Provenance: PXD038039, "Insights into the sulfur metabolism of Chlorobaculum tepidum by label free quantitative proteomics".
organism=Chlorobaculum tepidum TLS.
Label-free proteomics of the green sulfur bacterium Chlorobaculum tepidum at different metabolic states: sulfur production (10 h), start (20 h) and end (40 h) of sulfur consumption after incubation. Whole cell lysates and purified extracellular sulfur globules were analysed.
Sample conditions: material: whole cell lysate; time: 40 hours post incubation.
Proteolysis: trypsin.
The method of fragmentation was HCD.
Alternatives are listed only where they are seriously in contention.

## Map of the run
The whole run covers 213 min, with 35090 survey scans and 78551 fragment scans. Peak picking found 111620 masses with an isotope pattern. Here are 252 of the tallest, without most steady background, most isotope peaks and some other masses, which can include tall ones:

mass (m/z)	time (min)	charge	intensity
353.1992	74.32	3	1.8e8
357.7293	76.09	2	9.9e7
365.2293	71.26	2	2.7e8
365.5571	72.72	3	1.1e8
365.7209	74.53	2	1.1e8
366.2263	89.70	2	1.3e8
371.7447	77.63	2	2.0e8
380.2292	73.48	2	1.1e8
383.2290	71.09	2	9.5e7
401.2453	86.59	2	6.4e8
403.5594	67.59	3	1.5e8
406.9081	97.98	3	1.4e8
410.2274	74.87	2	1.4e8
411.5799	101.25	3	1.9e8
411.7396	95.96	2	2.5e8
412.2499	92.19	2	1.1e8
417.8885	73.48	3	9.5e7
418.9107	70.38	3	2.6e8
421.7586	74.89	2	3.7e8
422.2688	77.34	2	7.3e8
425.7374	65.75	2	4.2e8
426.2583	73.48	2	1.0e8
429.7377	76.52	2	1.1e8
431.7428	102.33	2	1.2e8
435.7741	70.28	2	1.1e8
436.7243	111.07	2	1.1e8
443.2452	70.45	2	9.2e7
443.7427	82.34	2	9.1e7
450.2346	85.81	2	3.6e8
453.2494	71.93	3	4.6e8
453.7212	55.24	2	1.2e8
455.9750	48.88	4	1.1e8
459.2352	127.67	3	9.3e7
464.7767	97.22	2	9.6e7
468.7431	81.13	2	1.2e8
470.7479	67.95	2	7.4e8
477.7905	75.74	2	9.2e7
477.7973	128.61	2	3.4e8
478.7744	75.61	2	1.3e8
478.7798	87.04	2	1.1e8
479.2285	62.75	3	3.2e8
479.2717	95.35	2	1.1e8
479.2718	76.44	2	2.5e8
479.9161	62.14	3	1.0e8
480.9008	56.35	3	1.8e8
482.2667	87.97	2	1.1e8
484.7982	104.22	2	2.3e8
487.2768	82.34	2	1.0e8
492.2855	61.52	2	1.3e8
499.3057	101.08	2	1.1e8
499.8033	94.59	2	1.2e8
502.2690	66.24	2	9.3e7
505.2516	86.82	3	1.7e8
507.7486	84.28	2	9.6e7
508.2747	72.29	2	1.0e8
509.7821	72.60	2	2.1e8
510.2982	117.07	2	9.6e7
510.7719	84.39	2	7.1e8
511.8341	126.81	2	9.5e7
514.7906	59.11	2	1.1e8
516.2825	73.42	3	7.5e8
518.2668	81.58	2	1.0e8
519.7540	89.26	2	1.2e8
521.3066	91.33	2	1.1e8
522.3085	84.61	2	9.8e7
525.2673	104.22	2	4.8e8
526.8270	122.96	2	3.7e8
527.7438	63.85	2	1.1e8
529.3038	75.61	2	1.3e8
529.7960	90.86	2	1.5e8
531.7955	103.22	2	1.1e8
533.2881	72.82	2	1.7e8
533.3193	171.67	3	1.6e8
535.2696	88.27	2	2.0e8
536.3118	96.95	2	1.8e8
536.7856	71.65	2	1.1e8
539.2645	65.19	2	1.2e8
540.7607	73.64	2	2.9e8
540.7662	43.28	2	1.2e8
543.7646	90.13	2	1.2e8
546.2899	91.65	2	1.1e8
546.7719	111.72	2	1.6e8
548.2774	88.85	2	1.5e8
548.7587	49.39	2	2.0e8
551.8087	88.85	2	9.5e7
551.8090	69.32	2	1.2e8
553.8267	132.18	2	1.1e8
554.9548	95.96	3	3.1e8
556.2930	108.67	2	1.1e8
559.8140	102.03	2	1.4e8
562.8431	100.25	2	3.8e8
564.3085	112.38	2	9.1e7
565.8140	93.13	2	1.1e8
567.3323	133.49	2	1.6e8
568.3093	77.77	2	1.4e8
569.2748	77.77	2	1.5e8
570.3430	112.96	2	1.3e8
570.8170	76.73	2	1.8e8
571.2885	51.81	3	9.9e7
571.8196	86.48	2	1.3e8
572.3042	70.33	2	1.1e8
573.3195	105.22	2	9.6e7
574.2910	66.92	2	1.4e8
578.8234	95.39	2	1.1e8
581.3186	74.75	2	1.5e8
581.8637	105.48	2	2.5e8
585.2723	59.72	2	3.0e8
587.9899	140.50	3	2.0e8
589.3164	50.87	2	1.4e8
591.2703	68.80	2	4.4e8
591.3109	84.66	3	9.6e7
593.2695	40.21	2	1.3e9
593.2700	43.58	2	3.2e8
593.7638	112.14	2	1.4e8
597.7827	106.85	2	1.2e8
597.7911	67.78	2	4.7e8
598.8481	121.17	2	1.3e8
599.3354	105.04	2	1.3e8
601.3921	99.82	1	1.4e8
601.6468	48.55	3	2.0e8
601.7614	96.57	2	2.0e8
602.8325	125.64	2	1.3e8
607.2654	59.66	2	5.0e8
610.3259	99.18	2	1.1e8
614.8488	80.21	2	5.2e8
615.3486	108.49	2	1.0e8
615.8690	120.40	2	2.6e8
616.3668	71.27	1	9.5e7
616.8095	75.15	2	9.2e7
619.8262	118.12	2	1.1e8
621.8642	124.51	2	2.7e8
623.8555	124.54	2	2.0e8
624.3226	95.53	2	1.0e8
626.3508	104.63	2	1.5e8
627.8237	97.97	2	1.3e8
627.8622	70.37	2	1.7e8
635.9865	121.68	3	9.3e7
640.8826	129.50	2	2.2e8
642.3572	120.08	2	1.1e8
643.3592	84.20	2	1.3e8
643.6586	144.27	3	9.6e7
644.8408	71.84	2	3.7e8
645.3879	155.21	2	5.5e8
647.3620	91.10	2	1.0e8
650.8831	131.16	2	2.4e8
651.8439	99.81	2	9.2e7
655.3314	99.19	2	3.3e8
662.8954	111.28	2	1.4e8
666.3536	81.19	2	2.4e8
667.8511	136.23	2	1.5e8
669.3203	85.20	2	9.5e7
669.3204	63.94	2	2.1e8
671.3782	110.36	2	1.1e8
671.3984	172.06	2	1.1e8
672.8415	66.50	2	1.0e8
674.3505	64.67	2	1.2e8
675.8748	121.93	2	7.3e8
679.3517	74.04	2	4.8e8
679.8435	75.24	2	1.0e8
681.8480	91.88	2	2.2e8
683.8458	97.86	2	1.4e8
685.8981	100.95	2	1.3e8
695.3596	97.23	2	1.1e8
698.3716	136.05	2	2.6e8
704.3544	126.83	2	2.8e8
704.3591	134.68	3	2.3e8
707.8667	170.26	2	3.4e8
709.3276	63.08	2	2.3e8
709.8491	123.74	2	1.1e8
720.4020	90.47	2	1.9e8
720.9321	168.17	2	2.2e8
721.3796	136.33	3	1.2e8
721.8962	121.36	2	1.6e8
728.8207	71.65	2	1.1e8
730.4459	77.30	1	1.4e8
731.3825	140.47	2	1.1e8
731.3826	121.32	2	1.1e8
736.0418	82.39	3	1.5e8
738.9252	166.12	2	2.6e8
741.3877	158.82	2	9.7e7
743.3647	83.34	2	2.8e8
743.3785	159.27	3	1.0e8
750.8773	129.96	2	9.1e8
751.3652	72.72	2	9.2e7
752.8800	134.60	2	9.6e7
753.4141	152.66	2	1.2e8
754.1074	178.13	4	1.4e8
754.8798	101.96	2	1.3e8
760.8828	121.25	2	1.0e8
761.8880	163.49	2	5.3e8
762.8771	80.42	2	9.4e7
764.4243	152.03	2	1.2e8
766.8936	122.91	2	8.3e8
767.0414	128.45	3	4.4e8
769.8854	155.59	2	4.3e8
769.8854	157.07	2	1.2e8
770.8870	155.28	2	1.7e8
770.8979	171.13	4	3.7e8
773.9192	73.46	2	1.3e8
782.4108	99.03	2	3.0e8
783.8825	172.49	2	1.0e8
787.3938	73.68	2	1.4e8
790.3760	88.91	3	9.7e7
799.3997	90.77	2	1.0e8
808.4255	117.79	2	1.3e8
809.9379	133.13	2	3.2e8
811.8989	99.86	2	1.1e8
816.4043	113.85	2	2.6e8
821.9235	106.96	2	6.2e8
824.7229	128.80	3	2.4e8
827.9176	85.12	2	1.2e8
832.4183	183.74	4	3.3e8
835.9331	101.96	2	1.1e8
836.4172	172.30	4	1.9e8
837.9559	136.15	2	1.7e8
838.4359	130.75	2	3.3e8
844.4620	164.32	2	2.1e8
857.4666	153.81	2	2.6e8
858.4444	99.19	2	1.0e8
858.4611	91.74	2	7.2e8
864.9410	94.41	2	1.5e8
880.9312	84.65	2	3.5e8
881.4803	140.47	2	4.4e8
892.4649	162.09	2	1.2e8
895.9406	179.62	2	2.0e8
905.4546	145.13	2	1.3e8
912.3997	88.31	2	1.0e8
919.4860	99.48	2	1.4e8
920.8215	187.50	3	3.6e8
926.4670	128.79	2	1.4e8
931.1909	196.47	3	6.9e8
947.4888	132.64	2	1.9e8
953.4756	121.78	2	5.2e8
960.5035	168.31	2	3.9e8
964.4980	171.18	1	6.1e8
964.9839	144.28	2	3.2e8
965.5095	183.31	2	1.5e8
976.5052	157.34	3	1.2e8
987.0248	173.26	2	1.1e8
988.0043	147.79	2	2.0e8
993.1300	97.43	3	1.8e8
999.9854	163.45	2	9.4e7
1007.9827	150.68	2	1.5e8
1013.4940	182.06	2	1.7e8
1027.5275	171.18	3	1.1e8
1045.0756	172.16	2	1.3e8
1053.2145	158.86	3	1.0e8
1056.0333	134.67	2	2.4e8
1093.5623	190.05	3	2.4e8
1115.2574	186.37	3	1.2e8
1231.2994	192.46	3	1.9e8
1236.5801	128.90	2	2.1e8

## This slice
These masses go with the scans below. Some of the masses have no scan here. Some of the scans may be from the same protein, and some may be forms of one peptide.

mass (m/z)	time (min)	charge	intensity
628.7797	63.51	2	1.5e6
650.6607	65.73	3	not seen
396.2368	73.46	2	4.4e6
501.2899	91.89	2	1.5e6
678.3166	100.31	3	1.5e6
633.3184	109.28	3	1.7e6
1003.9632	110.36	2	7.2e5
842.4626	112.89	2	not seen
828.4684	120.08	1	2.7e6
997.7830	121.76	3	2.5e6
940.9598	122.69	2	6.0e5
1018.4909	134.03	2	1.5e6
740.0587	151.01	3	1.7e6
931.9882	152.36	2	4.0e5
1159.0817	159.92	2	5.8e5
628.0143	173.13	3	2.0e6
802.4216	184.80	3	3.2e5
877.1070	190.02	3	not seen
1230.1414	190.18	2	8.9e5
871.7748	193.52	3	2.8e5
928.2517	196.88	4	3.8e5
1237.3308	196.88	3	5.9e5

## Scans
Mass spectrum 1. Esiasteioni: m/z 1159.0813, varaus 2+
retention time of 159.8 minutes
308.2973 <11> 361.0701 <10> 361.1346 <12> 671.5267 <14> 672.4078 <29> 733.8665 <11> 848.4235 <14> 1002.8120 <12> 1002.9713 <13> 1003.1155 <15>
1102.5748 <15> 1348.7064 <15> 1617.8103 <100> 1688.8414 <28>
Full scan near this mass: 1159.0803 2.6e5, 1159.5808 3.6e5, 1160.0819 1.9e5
Best match: AETLDVAPGDFVSVEDGEIVVR
ID confidence: 60%
Annotated peaks:
| m/z | ion |
|---|---|
| 672.4078 | y6 |
| 1102.5748 | y10 |
| 1348.7064 | y12 |
| 1617.8103 | y15 |
| 1688.8414 | y16 |

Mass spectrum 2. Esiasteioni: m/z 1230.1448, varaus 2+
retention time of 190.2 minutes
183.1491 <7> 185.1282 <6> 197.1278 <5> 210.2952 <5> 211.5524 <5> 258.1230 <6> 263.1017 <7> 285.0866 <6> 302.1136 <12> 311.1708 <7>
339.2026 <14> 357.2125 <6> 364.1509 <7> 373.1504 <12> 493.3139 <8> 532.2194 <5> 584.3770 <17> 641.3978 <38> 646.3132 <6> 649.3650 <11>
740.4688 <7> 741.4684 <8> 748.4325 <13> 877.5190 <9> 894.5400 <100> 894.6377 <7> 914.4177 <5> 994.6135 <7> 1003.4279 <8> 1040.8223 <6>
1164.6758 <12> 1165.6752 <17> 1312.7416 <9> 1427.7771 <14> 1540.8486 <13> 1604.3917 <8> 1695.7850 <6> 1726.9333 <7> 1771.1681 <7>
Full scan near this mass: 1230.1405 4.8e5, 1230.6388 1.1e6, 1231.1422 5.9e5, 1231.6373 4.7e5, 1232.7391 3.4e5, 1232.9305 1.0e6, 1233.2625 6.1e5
Best match: LAWDFTWLDFGNVPGVGPLQVK
ID confidence: 90%
Annotated peaks:
| m/z | ion |
|---|---|
| 185.1282 | b2 |
| 197.1278 | internal VP |
| 258.1230 | internal AW |
| 263.1017 | internal DF |
| 302.1136 | internal WD |
| 311.1708 | internal NVP |
| 339.2026 | internal PLQ |
| 357.2125 | y3-17 |
| 364.1509 | internal DFT |
| 373.1504 | internal AWD |
| 584.3770 | y5 |
| 641.3978 | y6 |
| 740.4688 | y7 |
| 877.5190 | y9-17 |
| 894.5400 | y9 |
| 1164.6758 | y12 |
| 1165.6752 | y12 M+1 |

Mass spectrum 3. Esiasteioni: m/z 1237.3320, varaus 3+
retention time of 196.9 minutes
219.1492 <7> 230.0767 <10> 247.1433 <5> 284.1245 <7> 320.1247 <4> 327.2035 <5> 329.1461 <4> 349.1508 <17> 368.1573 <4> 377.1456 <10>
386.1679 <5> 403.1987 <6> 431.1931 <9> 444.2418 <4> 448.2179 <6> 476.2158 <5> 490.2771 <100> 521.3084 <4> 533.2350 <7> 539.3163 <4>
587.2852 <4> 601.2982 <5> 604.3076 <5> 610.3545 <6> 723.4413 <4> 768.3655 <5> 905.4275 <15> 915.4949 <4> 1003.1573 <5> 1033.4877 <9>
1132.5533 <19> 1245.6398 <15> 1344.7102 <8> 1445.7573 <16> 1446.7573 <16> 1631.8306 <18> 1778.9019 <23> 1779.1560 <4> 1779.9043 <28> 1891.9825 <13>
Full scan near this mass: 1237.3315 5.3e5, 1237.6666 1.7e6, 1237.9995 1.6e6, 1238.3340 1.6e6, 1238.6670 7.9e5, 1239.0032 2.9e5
Best match: GGDFVGVGLLGTTLAIALYIFWTVIVQHYDPAFR
ID confidence: 90%
Annotated peaks:
| m/z | ion |
|---|---|
| 219.1492 | internal FV-28 |
| 230.0767 | b3 |
| 247.1433 | internal FV |
| 284.1245 | internal DPA |
| 320.1247 | internal GDF |
| 327.2035 | internal GVGL |
| 349.1508 | a4 |
| 377.1456 | b4 |
| 431.1931 | internal DPAF |
| 448.2179 | a5 |
| 476.2158 | b5 |
| 490.2771 | y4 |
| 533.2350 | b6 |
| 768.3655 | y6 |
| 905.4275 | y7 |
| 915.4949 | b10 |
| 1033.4877 | y8 |
| 1132.5533 | y9 |
| 1245.6398 | y10 |
| 1344.7102 | y11 |
| 1445.7573 | y12 |
| 1446.7573 | y12 M+1 |
| 1631.8306 | y13 |
| 1778.9019 | y14 |
| 1779.9043 | y14 M+1 |
| 1891.9825 | y15 |

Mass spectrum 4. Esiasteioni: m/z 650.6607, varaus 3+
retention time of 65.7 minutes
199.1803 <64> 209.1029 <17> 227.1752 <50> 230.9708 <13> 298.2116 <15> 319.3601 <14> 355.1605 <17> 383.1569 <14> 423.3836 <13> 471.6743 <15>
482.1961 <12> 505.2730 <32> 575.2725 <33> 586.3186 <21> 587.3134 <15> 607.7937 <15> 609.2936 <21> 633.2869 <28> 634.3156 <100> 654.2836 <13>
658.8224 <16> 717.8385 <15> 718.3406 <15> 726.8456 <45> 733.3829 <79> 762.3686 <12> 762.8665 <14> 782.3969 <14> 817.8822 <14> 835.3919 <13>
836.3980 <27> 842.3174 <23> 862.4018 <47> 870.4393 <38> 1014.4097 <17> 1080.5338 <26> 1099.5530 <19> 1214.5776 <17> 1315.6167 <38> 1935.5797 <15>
Best match: LLAEAHTDTQHVEAATSR
ID confidence: 99%
Annotated peaks:
| m/z | ion |
|---|---|
| 199.1803 | a2 |
| 209.1029 | internal AH |
| 227.1752 | b2 |
| 298.2116 | b3 |
| 482.1961 | internal DTQH |
| 505.2730 | y5 |
| 575.2725 | y16^3 |
| 607.7937 | y11^2 |
| 609.2936 | b11^2 |
| 634.3156 | y6 |
| 658.8224 | b12^2 |
| 717.8385 | y13-18^2 |
| 718.3406 | y13-17^2 |
| 726.8456 | y13^2 |
| 733.3829 | y7 |
| 762.3686 | y14^2 |
| 762.8665 | y14^2 M+1 |
| 817.8822 | y15-18^2 |
| 836.3980 | b16-17^2 |
| 862.4018 | y16^2 |
| 870.4393 | y8 |
| 1080.5338 | b10 |
| 1099.5530 | y10 |
| 1214.5776 | y11 |
| 1315.6167 | y12 |

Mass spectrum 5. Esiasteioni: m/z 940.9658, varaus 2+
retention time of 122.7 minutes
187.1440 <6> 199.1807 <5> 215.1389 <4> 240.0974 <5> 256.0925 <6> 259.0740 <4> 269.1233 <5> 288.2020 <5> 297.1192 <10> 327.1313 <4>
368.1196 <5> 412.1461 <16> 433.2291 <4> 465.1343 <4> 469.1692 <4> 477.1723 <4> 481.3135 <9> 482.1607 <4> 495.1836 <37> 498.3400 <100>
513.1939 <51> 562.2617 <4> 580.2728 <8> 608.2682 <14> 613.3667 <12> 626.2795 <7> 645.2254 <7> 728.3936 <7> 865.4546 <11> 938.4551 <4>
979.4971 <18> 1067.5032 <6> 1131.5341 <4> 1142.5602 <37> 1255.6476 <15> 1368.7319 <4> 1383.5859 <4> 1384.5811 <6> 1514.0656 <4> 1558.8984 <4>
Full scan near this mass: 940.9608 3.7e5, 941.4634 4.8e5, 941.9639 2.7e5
Best match: [-17.0265]-QGAGDTLIYNHDDPILR
ID confidence: 90%
Annotated peaks:
| m/z | ion |
|---|---|
| 187.1440 | internal TL-28 |
| 215.1389 | internal TL |
| 240.0974 | b3 |
| 269.1233 | a4 |
| 288.2020 | y2 |
| 297.1192 | b4 |
| 368.1196 | internal HDD |
| 412.1461 | b5 |
| 481.3135 | y4-17 |
| 482.1607 | internal NHDD |
| 495.1836 | b6-18 |
| 498.3400 | y4 |
| 513.1939 | b6 |
| 608.2682 | b7-18 |
| 613.3667 | y5 |
| 626.2795 | b7 |
| 728.3936 | y6 |
| 865.4546 | y7 |
| 979.4971 | y8 |
| 1142.5602 | y9 |
| 1255.6476 | y10 |
| 1368.7319 | y11 |
| 1383.5859 | b13 |
| 1384.5811 | b13 M+1 |

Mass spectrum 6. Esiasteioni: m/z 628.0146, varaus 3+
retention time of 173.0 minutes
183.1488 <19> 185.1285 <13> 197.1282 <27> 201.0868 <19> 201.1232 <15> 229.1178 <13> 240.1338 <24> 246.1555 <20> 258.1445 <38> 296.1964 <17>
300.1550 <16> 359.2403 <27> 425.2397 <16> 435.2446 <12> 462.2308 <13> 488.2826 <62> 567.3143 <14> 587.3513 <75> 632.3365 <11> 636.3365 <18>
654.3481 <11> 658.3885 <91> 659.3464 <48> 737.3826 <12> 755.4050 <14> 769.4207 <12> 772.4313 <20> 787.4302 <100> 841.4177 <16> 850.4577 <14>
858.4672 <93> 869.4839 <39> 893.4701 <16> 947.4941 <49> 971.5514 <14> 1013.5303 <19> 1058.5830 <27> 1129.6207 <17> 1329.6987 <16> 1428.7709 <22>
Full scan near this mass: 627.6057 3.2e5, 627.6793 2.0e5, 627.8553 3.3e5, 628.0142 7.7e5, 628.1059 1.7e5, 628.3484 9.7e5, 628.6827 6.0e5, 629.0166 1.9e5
Best match: GVTPVVEAASLAEAVELAR
ID confidence: 99%
Annotated peaks:
| m/z | ion |
|---|---|
| 185.1285 | internal LA |
| 197.1282 | internal PV |
| 201.0868 | internal EA |
| 201.1232 | internal VT |
| 229.1178 | internal VE |
| 240.1338 | b3-18 |
| 246.1555 | y2 |
| 258.1445 | b3 |
| 296.1964 | internal PVV |
| 300.1550 | internal VEA |
| 359.2403 | y3 |
| 425.2397 | internal PVVE |
| 488.2826 | y4 |
| 567.3143 | internal PVVEAA |
| 587.3513 | y5 |
| 658.3885 | y6 |
| 769.4207 | y7-18 |
| 787.4302 | y7 |
| 858.4672 | y8 |
| 893.4701 | b10-18 |
| 971.5514 | y9 |
| 1058.5830 | y10 |
| 1129.6207 | y11 |
| 1329.6987 | y13 |
| 1428.7709 | y14 |

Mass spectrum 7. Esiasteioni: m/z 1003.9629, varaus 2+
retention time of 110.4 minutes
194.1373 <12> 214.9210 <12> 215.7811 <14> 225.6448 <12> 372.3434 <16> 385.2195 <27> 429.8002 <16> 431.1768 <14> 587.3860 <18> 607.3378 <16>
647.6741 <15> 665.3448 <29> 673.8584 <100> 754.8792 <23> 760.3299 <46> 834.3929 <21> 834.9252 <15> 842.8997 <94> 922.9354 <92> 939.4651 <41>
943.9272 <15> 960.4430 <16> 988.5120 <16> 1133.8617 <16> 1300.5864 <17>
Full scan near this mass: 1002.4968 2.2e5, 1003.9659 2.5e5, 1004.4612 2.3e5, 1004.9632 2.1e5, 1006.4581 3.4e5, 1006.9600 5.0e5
Best match: unknown

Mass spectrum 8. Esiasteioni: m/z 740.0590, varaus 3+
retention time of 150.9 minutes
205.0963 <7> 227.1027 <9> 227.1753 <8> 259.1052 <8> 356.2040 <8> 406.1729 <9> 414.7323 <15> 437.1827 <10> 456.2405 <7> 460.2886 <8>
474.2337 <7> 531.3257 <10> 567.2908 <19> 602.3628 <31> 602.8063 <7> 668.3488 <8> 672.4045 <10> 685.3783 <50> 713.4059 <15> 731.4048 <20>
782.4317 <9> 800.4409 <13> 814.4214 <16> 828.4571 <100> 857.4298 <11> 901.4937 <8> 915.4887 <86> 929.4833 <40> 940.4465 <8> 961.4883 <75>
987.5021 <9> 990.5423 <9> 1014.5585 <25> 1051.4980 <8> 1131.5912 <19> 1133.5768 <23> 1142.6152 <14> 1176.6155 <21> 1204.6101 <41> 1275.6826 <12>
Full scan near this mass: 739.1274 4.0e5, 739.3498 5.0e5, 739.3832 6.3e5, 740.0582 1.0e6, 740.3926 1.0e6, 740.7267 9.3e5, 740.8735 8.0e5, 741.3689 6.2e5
Best match: AGARPFLSEFGAVSPEAAATLR
ID confidence: 99%
Annotated peaks:
| m/z | ion |
|---|---|
| 205.0963 | internal FG |
| 227.1027 | internal PE |
| 356.2040 | b4 |
| 414.7323 | y8^2 |
| 456.2405 | b9-18^2 |
| 460.2886 | y4 |
| 531.3257 | y5 |
| 567.2908 | b11^2 |
| 602.3628 | y6 |
| 602.8063 | b12^2 |
| 713.4059 | b7 |
| 731.4048 | y7 |
| 782.4317 | b8-18 |
| 800.4409 | b8 |
| 828.4571 | y8 |
| 901.4937 | a9 |
| 915.4887 | y9 |
| 929.4833 | b9 |
| 1014.5585 | y10 |
| 1133.5768 | b11 |
| 1142.6152 | y12 |
| 1176.6155 | a12 |
| 1204.6101 | b12 |
Likely also present: FSNGIFEPLWNR, 2+, precursor 740.37. Ions: b4 406.1729, y5 685.3783, y6 814.4214, y7 961.4883, y9 1131.5912

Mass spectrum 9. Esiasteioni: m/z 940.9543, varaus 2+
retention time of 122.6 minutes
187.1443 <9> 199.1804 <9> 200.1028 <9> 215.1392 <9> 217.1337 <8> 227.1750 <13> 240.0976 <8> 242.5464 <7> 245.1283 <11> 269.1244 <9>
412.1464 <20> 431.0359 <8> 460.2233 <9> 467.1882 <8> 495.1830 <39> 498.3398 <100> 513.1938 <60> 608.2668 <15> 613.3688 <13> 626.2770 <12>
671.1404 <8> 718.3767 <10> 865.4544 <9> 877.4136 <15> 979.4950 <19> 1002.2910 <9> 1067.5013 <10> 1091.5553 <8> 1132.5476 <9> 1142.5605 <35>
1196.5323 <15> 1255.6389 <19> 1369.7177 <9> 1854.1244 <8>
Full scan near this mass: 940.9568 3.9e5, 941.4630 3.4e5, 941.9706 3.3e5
Same precursor as scan 5 and at about the same time. Recurring here: that scan's b6, b7, y4, y5, y7, y8, y9 and y10.
Best match: [-17.0265]-QGAGDTLIYNHDDPILR
ID confidence: 90%
Annotated peaks:
| m/z | ion |
|---|---|
| 187.1443 | internal TL-28 |
| 199.1804 | internal LI-28 |
| 215.1392 | internal TL |
| 227.1750 | internal LI |
| 240.0976 | b3 |
| 412.1464 | b5 |
| 495.1830 | b6-18 |
| 498.3398 | y4 |
| 513.1938 | b6 |
| 608.2668 | b7-18 |
| 613.3688 | y5 |
| 626.2770 | b7 |
| 865.4544 | y7 |
| 979.4950 | y8 |
| 1142.5605 | y9 |
| 1255.6389 | y10 |

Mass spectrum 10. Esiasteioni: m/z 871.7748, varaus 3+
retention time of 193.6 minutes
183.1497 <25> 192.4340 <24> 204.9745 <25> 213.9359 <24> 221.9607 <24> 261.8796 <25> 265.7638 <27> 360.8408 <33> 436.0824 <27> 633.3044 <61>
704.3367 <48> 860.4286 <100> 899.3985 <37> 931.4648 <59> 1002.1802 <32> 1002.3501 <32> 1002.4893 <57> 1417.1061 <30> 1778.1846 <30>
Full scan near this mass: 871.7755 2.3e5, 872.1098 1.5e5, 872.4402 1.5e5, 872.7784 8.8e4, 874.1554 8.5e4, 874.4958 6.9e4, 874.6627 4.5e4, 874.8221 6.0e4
Best match: GEHNLYNALSSVAAALAAGVAPETMR
ID confidence: 60%
Annotated peaks:
| m/z | ion |
|---|---|
| 633.3044 | y5 |
| 704.3367 | y6 |
| 860.4286 | y8 |
| 899.3985 | b8 |
| 931.4648 | y9 |

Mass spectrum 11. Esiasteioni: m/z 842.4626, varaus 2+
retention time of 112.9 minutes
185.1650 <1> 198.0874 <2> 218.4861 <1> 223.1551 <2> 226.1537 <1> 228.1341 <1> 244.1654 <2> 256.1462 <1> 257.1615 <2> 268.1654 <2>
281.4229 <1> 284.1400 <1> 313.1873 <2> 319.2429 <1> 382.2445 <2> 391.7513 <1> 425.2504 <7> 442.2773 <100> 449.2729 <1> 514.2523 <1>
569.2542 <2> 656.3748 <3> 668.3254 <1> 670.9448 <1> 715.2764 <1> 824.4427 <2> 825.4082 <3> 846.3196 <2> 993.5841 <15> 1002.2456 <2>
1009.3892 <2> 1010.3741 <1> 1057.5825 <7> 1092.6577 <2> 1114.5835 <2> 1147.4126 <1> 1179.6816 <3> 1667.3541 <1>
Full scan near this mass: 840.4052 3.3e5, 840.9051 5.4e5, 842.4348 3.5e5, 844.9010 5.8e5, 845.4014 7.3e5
Best match: QALQSVPAGM[+15.9949]VLIAGGR
ID confidence: 60%
Annotated peaks:
| m/z | ion |
|---|---|
| 313.1873 | b3 |
| 993.5841 | y11-64 |
| 1057.5825 | y11 |
| 1092.6577 | y12-64 |
| 1179.6816 | y13-64 |

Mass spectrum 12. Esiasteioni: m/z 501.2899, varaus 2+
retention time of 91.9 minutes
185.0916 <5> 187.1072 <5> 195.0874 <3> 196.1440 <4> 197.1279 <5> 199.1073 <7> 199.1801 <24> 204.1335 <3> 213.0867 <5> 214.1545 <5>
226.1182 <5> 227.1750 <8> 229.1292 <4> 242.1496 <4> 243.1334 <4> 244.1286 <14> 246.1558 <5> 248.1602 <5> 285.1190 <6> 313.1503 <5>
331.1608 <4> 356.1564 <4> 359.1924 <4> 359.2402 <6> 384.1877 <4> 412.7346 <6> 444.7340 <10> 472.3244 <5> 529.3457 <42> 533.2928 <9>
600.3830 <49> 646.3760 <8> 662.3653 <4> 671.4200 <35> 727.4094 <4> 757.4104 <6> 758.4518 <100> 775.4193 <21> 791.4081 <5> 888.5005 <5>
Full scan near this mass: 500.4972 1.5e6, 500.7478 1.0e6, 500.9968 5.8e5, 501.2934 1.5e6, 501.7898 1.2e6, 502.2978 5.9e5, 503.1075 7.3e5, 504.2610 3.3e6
Best match: SGVSAAGLLAR
ID confidence: 99%
Annotated peaks:
| m/z | ion |
|---|---|
| 187.1072 | internal VS |
| 199.1801 | internal LL-28 |
| 226.1182 | b3-18 |
| 227.1750 | internal LL |
| 229.1292 | y2-17 |
| 242.1496 | internal AGL |
| 244.1286 | b3 |
| 246.1558 | y2 |
| 313.1503 | b4-18 |
| 331.1608 | b4 |
| 359.2402 | y3 |
| 384.1877 | b5-18 |
| 472.3244 | y4 |
| 529.3457 | y5 |
| 600.3830 | y6 |
| 671.4200 | y7 |
| 758.4518 | y8 |

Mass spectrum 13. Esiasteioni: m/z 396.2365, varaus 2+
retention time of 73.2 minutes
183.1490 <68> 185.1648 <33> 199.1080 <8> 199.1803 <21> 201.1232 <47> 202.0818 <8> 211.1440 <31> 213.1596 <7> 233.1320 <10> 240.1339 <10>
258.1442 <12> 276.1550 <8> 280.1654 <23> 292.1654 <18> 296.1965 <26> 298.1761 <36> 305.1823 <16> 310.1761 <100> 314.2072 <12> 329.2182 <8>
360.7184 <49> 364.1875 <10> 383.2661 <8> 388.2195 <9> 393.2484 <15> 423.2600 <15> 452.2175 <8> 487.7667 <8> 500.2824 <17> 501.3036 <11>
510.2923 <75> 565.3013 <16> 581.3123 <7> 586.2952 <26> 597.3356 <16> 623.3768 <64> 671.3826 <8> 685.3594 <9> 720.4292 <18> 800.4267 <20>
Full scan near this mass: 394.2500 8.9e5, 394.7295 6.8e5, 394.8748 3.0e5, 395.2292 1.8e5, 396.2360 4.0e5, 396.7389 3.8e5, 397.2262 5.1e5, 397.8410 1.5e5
Best match: APLSIYK
ID confidence: 99%
Annotated peaks:
| m/z | ion |
|---|---|
| 280.1654 | internal PLS-18 |
| 292.1654 | y2-18 |
| 296.1965 | internal LSI-18 |
| 298.1761 | internal PLS |
| 310.1761 | y2 |
| 314.2072 | internal LSI |
| 360.7184 | y6^2 |
| 364.1875 | internal SIY |
| 423.2600 | y3 |
| 510.2923 | y4 |
| 623.3768 | y5 |
| 720.4292 | y6 |

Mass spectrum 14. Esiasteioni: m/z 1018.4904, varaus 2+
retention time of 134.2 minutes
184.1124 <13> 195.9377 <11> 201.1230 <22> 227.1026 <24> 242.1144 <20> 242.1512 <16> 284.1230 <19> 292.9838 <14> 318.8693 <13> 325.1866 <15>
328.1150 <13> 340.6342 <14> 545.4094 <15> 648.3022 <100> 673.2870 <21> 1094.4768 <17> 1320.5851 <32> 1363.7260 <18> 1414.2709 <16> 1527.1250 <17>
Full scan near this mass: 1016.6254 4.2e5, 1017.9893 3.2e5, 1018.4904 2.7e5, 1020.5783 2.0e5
Best match: unknown

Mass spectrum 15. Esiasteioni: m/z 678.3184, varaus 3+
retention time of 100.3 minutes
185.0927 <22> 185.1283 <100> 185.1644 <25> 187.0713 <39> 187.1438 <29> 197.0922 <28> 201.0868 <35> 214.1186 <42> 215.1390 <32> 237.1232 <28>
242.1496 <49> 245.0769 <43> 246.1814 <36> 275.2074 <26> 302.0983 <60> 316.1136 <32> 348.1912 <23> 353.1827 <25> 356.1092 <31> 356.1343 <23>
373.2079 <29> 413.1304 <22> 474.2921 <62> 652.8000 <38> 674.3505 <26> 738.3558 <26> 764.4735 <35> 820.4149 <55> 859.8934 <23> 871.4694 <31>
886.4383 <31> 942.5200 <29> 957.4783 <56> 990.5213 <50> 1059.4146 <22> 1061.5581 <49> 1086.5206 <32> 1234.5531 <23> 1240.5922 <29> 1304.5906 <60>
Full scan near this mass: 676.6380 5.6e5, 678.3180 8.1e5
Best match: no confident match

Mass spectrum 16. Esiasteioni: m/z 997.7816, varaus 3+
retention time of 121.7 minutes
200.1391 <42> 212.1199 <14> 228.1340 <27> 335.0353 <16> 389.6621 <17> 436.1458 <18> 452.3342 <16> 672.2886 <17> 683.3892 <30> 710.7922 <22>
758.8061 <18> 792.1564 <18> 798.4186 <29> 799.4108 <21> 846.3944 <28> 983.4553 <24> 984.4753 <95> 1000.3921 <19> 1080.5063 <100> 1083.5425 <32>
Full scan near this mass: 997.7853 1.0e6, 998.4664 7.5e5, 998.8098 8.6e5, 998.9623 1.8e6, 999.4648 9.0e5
Best match: QDASSYKPDEDSNIENNVADDVVFYR as its M+1 isotope
ID confidence: 55%
Annotated peaks:
| m/z | ion |
|---|---|
| 683.3892 | y5 |
| 710.7922 | b13-17^2 |
| 798.4186 | y6 |
| 984.4753 | y8 |
| 1083.5425 | y9 |

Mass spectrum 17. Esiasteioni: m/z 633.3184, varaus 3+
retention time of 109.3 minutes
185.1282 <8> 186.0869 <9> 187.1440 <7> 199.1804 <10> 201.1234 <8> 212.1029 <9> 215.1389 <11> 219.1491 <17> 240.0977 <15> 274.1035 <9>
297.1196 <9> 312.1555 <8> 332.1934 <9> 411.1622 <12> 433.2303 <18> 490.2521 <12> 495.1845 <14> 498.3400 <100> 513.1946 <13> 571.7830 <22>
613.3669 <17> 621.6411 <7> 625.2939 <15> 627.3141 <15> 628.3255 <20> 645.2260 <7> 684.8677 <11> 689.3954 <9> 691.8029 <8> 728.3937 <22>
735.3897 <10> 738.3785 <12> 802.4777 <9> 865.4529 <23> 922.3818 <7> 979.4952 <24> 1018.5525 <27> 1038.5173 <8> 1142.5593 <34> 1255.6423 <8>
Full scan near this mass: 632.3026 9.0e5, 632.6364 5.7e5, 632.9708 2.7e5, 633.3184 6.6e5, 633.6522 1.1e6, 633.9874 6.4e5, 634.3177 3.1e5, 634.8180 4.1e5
Compared with scan 5, the neutral mass is about 17.02 Da heavier. The peaks in common include that scan's y4, y5, y6, y7, y8, y9 and y10.
Best match: QGAGDTLIYNHDDPILR
ID confidence: 99%
Annotated peaks:
| m/z | ion |
|---|---|
| 186.0869 | b2 |
| 187.1440 | internal TL-28 |
| 215.1389 | internal TL |
| 240.0977 | b3-17 |
| 274.1035 | internal GDT |
| 297.1196 | b4-17 |
| 411.1622 | b5-18 |
| 433.2303 | y7^2 |
| 490.2521 | y8^2 |
| 498.3400 | y4 |
| 513.1946 | b6-17 |
| 571.7830 | y9^2 |
| 613.3669 | y5 |
| 625.2939 | b7-18 |
| 627.3141 | p-18^3 |
| 628.3255 | y10^2 |
| 684.8677 | y11^2 |
| 691.8029 | b13-18^2 |
| 728.3937 | y6 |
| 735.3897 | y12^2 |
| 738.3785 | b8-18 |
| 865.4529 | y7 |
| 979.4952 | y8 |
| 1142.5593 | y9 |
| 1255.6423 | y10 |

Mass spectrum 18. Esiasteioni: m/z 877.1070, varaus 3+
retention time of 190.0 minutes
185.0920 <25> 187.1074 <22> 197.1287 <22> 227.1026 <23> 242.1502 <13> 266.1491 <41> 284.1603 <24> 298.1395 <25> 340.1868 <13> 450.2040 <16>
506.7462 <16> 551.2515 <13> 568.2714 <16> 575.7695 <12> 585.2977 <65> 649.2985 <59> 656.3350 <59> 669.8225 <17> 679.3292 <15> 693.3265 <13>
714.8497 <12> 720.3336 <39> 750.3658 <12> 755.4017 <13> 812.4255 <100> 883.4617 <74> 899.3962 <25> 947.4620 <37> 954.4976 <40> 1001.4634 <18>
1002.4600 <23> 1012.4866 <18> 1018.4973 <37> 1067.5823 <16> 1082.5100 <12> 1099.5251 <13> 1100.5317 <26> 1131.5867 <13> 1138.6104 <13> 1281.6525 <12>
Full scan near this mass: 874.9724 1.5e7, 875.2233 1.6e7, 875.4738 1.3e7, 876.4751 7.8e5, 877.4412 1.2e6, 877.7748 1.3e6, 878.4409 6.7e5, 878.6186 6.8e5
Best match: GEHNLYNALSSVAAALAAGVAPETM[+15.9949]R
ID confidence: 90%
Annotated peaks:
| m/z | ion |
|---|---|
| 242.1502 | internal VAA |
| 298.1395 | internal APE |
| 450.2040 | b8^2 |
| 506.7462 | b9^2 |
| 551.2515 | b5 |
| 585.2977 | y5-64 |
| 649.2985 | y5 |
| 656.3350 | y6-64 |
| 669.8225 | b13-18^2 |
| 720.3336 | y6 |
| 755.4017 | y7-64 |
| 812.4255 | y8-64 |
| 883.4617 | y9-64 |
| 899.3962 | b8 |
| 947.4620 | y9 |
| 954.4976 | y10-64 |
| 1001.4634 | y10-17 |
| 1002.4600 | y10-17 M+1 |
| 1012.4866 | b9 |
| 1018.4973 | y10 |
| 1067.5823 | y11-64 |
| 1099.5251 | b10 |
| 1131.5867 | y11 |

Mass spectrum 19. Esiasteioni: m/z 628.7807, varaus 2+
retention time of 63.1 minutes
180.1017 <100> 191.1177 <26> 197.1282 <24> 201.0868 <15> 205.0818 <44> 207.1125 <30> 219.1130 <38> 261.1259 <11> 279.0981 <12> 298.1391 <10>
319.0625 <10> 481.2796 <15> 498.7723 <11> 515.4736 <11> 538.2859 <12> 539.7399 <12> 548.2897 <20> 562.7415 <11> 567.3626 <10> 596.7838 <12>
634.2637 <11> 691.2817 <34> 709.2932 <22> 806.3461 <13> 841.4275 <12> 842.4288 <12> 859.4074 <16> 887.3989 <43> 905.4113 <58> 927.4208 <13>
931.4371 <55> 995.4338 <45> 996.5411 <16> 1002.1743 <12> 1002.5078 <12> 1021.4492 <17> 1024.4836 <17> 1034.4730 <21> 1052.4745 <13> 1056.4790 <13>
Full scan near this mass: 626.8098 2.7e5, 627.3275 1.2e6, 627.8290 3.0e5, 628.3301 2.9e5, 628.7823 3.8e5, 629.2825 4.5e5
Best match: EAEGQHGPVFAD
ID confidence: 99%
Annotated peaks:
| m/z | ion |
|---|---|
| 201.0868 | b2 |
| 205.0818 | y2 |
| 634.2637 | b6-18 |
| 691.2817 | b7-18 |
| 709.2932 | b7 |
| 806.3461 | b8 |
| 887.3989 | b9-18 |
| 905.4113 | b9 |
| 927.4208 | y9 |
| 1024.4836 | a10 |
| 1034.4730 | b10-18 |
| 1052.4745 | b10 |
| 1056.4790 | y10 |

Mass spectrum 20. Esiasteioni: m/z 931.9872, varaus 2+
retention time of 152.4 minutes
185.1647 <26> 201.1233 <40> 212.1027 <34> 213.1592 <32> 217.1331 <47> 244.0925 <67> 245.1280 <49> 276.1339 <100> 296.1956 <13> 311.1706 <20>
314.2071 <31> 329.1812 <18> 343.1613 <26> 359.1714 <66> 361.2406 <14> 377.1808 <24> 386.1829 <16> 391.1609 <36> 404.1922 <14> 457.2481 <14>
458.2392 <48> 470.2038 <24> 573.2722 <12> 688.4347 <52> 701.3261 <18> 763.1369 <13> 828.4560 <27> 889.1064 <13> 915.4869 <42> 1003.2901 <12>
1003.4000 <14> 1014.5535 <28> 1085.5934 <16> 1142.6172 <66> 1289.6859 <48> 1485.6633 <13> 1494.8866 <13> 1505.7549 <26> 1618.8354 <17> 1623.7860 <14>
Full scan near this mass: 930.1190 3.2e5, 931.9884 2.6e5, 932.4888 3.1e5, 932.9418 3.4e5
Relative to scan 8, the neutral mass is about 355.20 Da lighter. Shared peaks include that scan's y8, y9, y10 and y12.
Best match: PFLSEFGAVSPEAAATLR
ID confidence: 90%
Annotated peaks:
| m/z | ion |
|---|---|
| 217.1331 | a2 |
| 245.1280 | b2 |
| 276.1339 | internal FGA |
| 343.1613 | internal EAAA |
| 828.4560 | y8 |
| 915.4869 | y9 |
| 1014.5535 | y10 |
| 1085.5934 | y11 |
| 1142.6172 | y12 |
| 1289.6859 | y13 |
| 1505.7549 | y15 |
| 1618.8354 | y16 |

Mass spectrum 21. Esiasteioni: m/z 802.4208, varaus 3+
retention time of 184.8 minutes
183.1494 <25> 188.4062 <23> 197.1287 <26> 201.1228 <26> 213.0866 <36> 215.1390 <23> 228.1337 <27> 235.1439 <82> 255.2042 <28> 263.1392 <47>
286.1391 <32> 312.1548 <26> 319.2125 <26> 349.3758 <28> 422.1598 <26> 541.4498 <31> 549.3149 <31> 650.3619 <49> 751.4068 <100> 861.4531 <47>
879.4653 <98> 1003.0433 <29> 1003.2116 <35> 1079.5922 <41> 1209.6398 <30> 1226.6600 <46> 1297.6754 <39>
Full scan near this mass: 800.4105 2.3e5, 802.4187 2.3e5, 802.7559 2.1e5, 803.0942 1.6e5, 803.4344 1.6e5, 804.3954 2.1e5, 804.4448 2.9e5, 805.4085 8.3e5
Best match: YVVDGLVNFTAFTVQTTGAVFR
ID confidence: 90%
Annotated peaks:
| m/z | ion |
|---|---|
| 201.1228 | internal TV |
| 228.1337 | internal VQ |
| 235.1439 | a2 |
| 263.1392 | b2 |
| 286.1391 | internal DGL |
| 549.3149 | y5 |
| 650.3619 | y6 |
| 751.4068 | y7 |
| 861.4531 | y8-18 |
| 879.4653 | y8 |
| 1079.5922 | y10 |
| 1209.6398 | y11-17 |
| 1226.6600 | y11 |
| 1297.6754 | y12 |

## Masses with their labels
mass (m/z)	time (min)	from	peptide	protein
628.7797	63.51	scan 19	EAEGQHGPVFAD	ndhF
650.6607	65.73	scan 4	LLAEAHTDTQHVEAATSR	ndhF
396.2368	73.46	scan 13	APLSIYK	CARDB domain-containing protein (Q8KEK2)
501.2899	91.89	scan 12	SGVSAAGLLAR	murD
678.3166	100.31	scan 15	unknown	-
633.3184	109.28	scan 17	QGAGDTLIYNHDDPILR	murD
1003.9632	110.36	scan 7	unknown	-
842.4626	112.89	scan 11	QALQSVPAGM[+15.9949]VLIAGGR (uncertain)	murD, if the peptide is right
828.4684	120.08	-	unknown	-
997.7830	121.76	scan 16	QDASSYKPDEDSNIENNVADDVVFYR as its M+1 isotope (uncertain)	CARDB domain-containing protein (Q8KEK2), if the peptide is right
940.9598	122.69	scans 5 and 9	[-17.0265]-QGAGDTLIYNHDDPILR	murD
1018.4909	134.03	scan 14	unknown	-
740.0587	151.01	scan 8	AGARPFLSEFGAVSPEAAATLR	murD
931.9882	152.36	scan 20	PFLSEFGAVSPEAAATLR	murD
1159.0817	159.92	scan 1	AETLDVAPGDFVSVEDGEIVVR (uncertain)	murD, if the peptide is right
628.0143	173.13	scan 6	GVTPVVEAASLAEAVELAR	murD
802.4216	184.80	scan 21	YVVDGLVNFTAFTVQTTGAVFR	ndhF
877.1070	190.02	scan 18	GEHNLYNALSSVAAALAAGVAPETM[+15.9949]R	murD
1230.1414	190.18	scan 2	LAWDFTWLDFGNVPGVGPLQVK	ndhF
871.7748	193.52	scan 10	GEHNLYNALSSVAAALAAGVAPETMR (uncertain)	murD, if the peptide is right
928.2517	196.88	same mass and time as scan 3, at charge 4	GGDFVGVGLLGTTLAIALYIFWTVIVQHYDPAFR	ndhF
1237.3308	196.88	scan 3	GGDFVGVGLLGTTLAIALYIFWTVIVQHYDPAFR	ndhF

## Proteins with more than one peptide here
- Scans 2, 3, 4, 19 and 21: 5 peptides of NADH dehydrogenase I, subunit 5 (ndhF, Q8KEB5). These scans cover residues 33-88, 560-589 and 703-724 of its 755 residues.
- Scans 5, 6, 8, 9, 12, 17, 18 and 20: 6 peptides of UDP-N-acetylmuramoylalanine--D-glutamate ligase (murD, Q8KGD2). These scans cover residues 19-51, 215-231, 293-318 and 408-426 of its 465 residues. Scans 1, 10 and 11 may belong here too.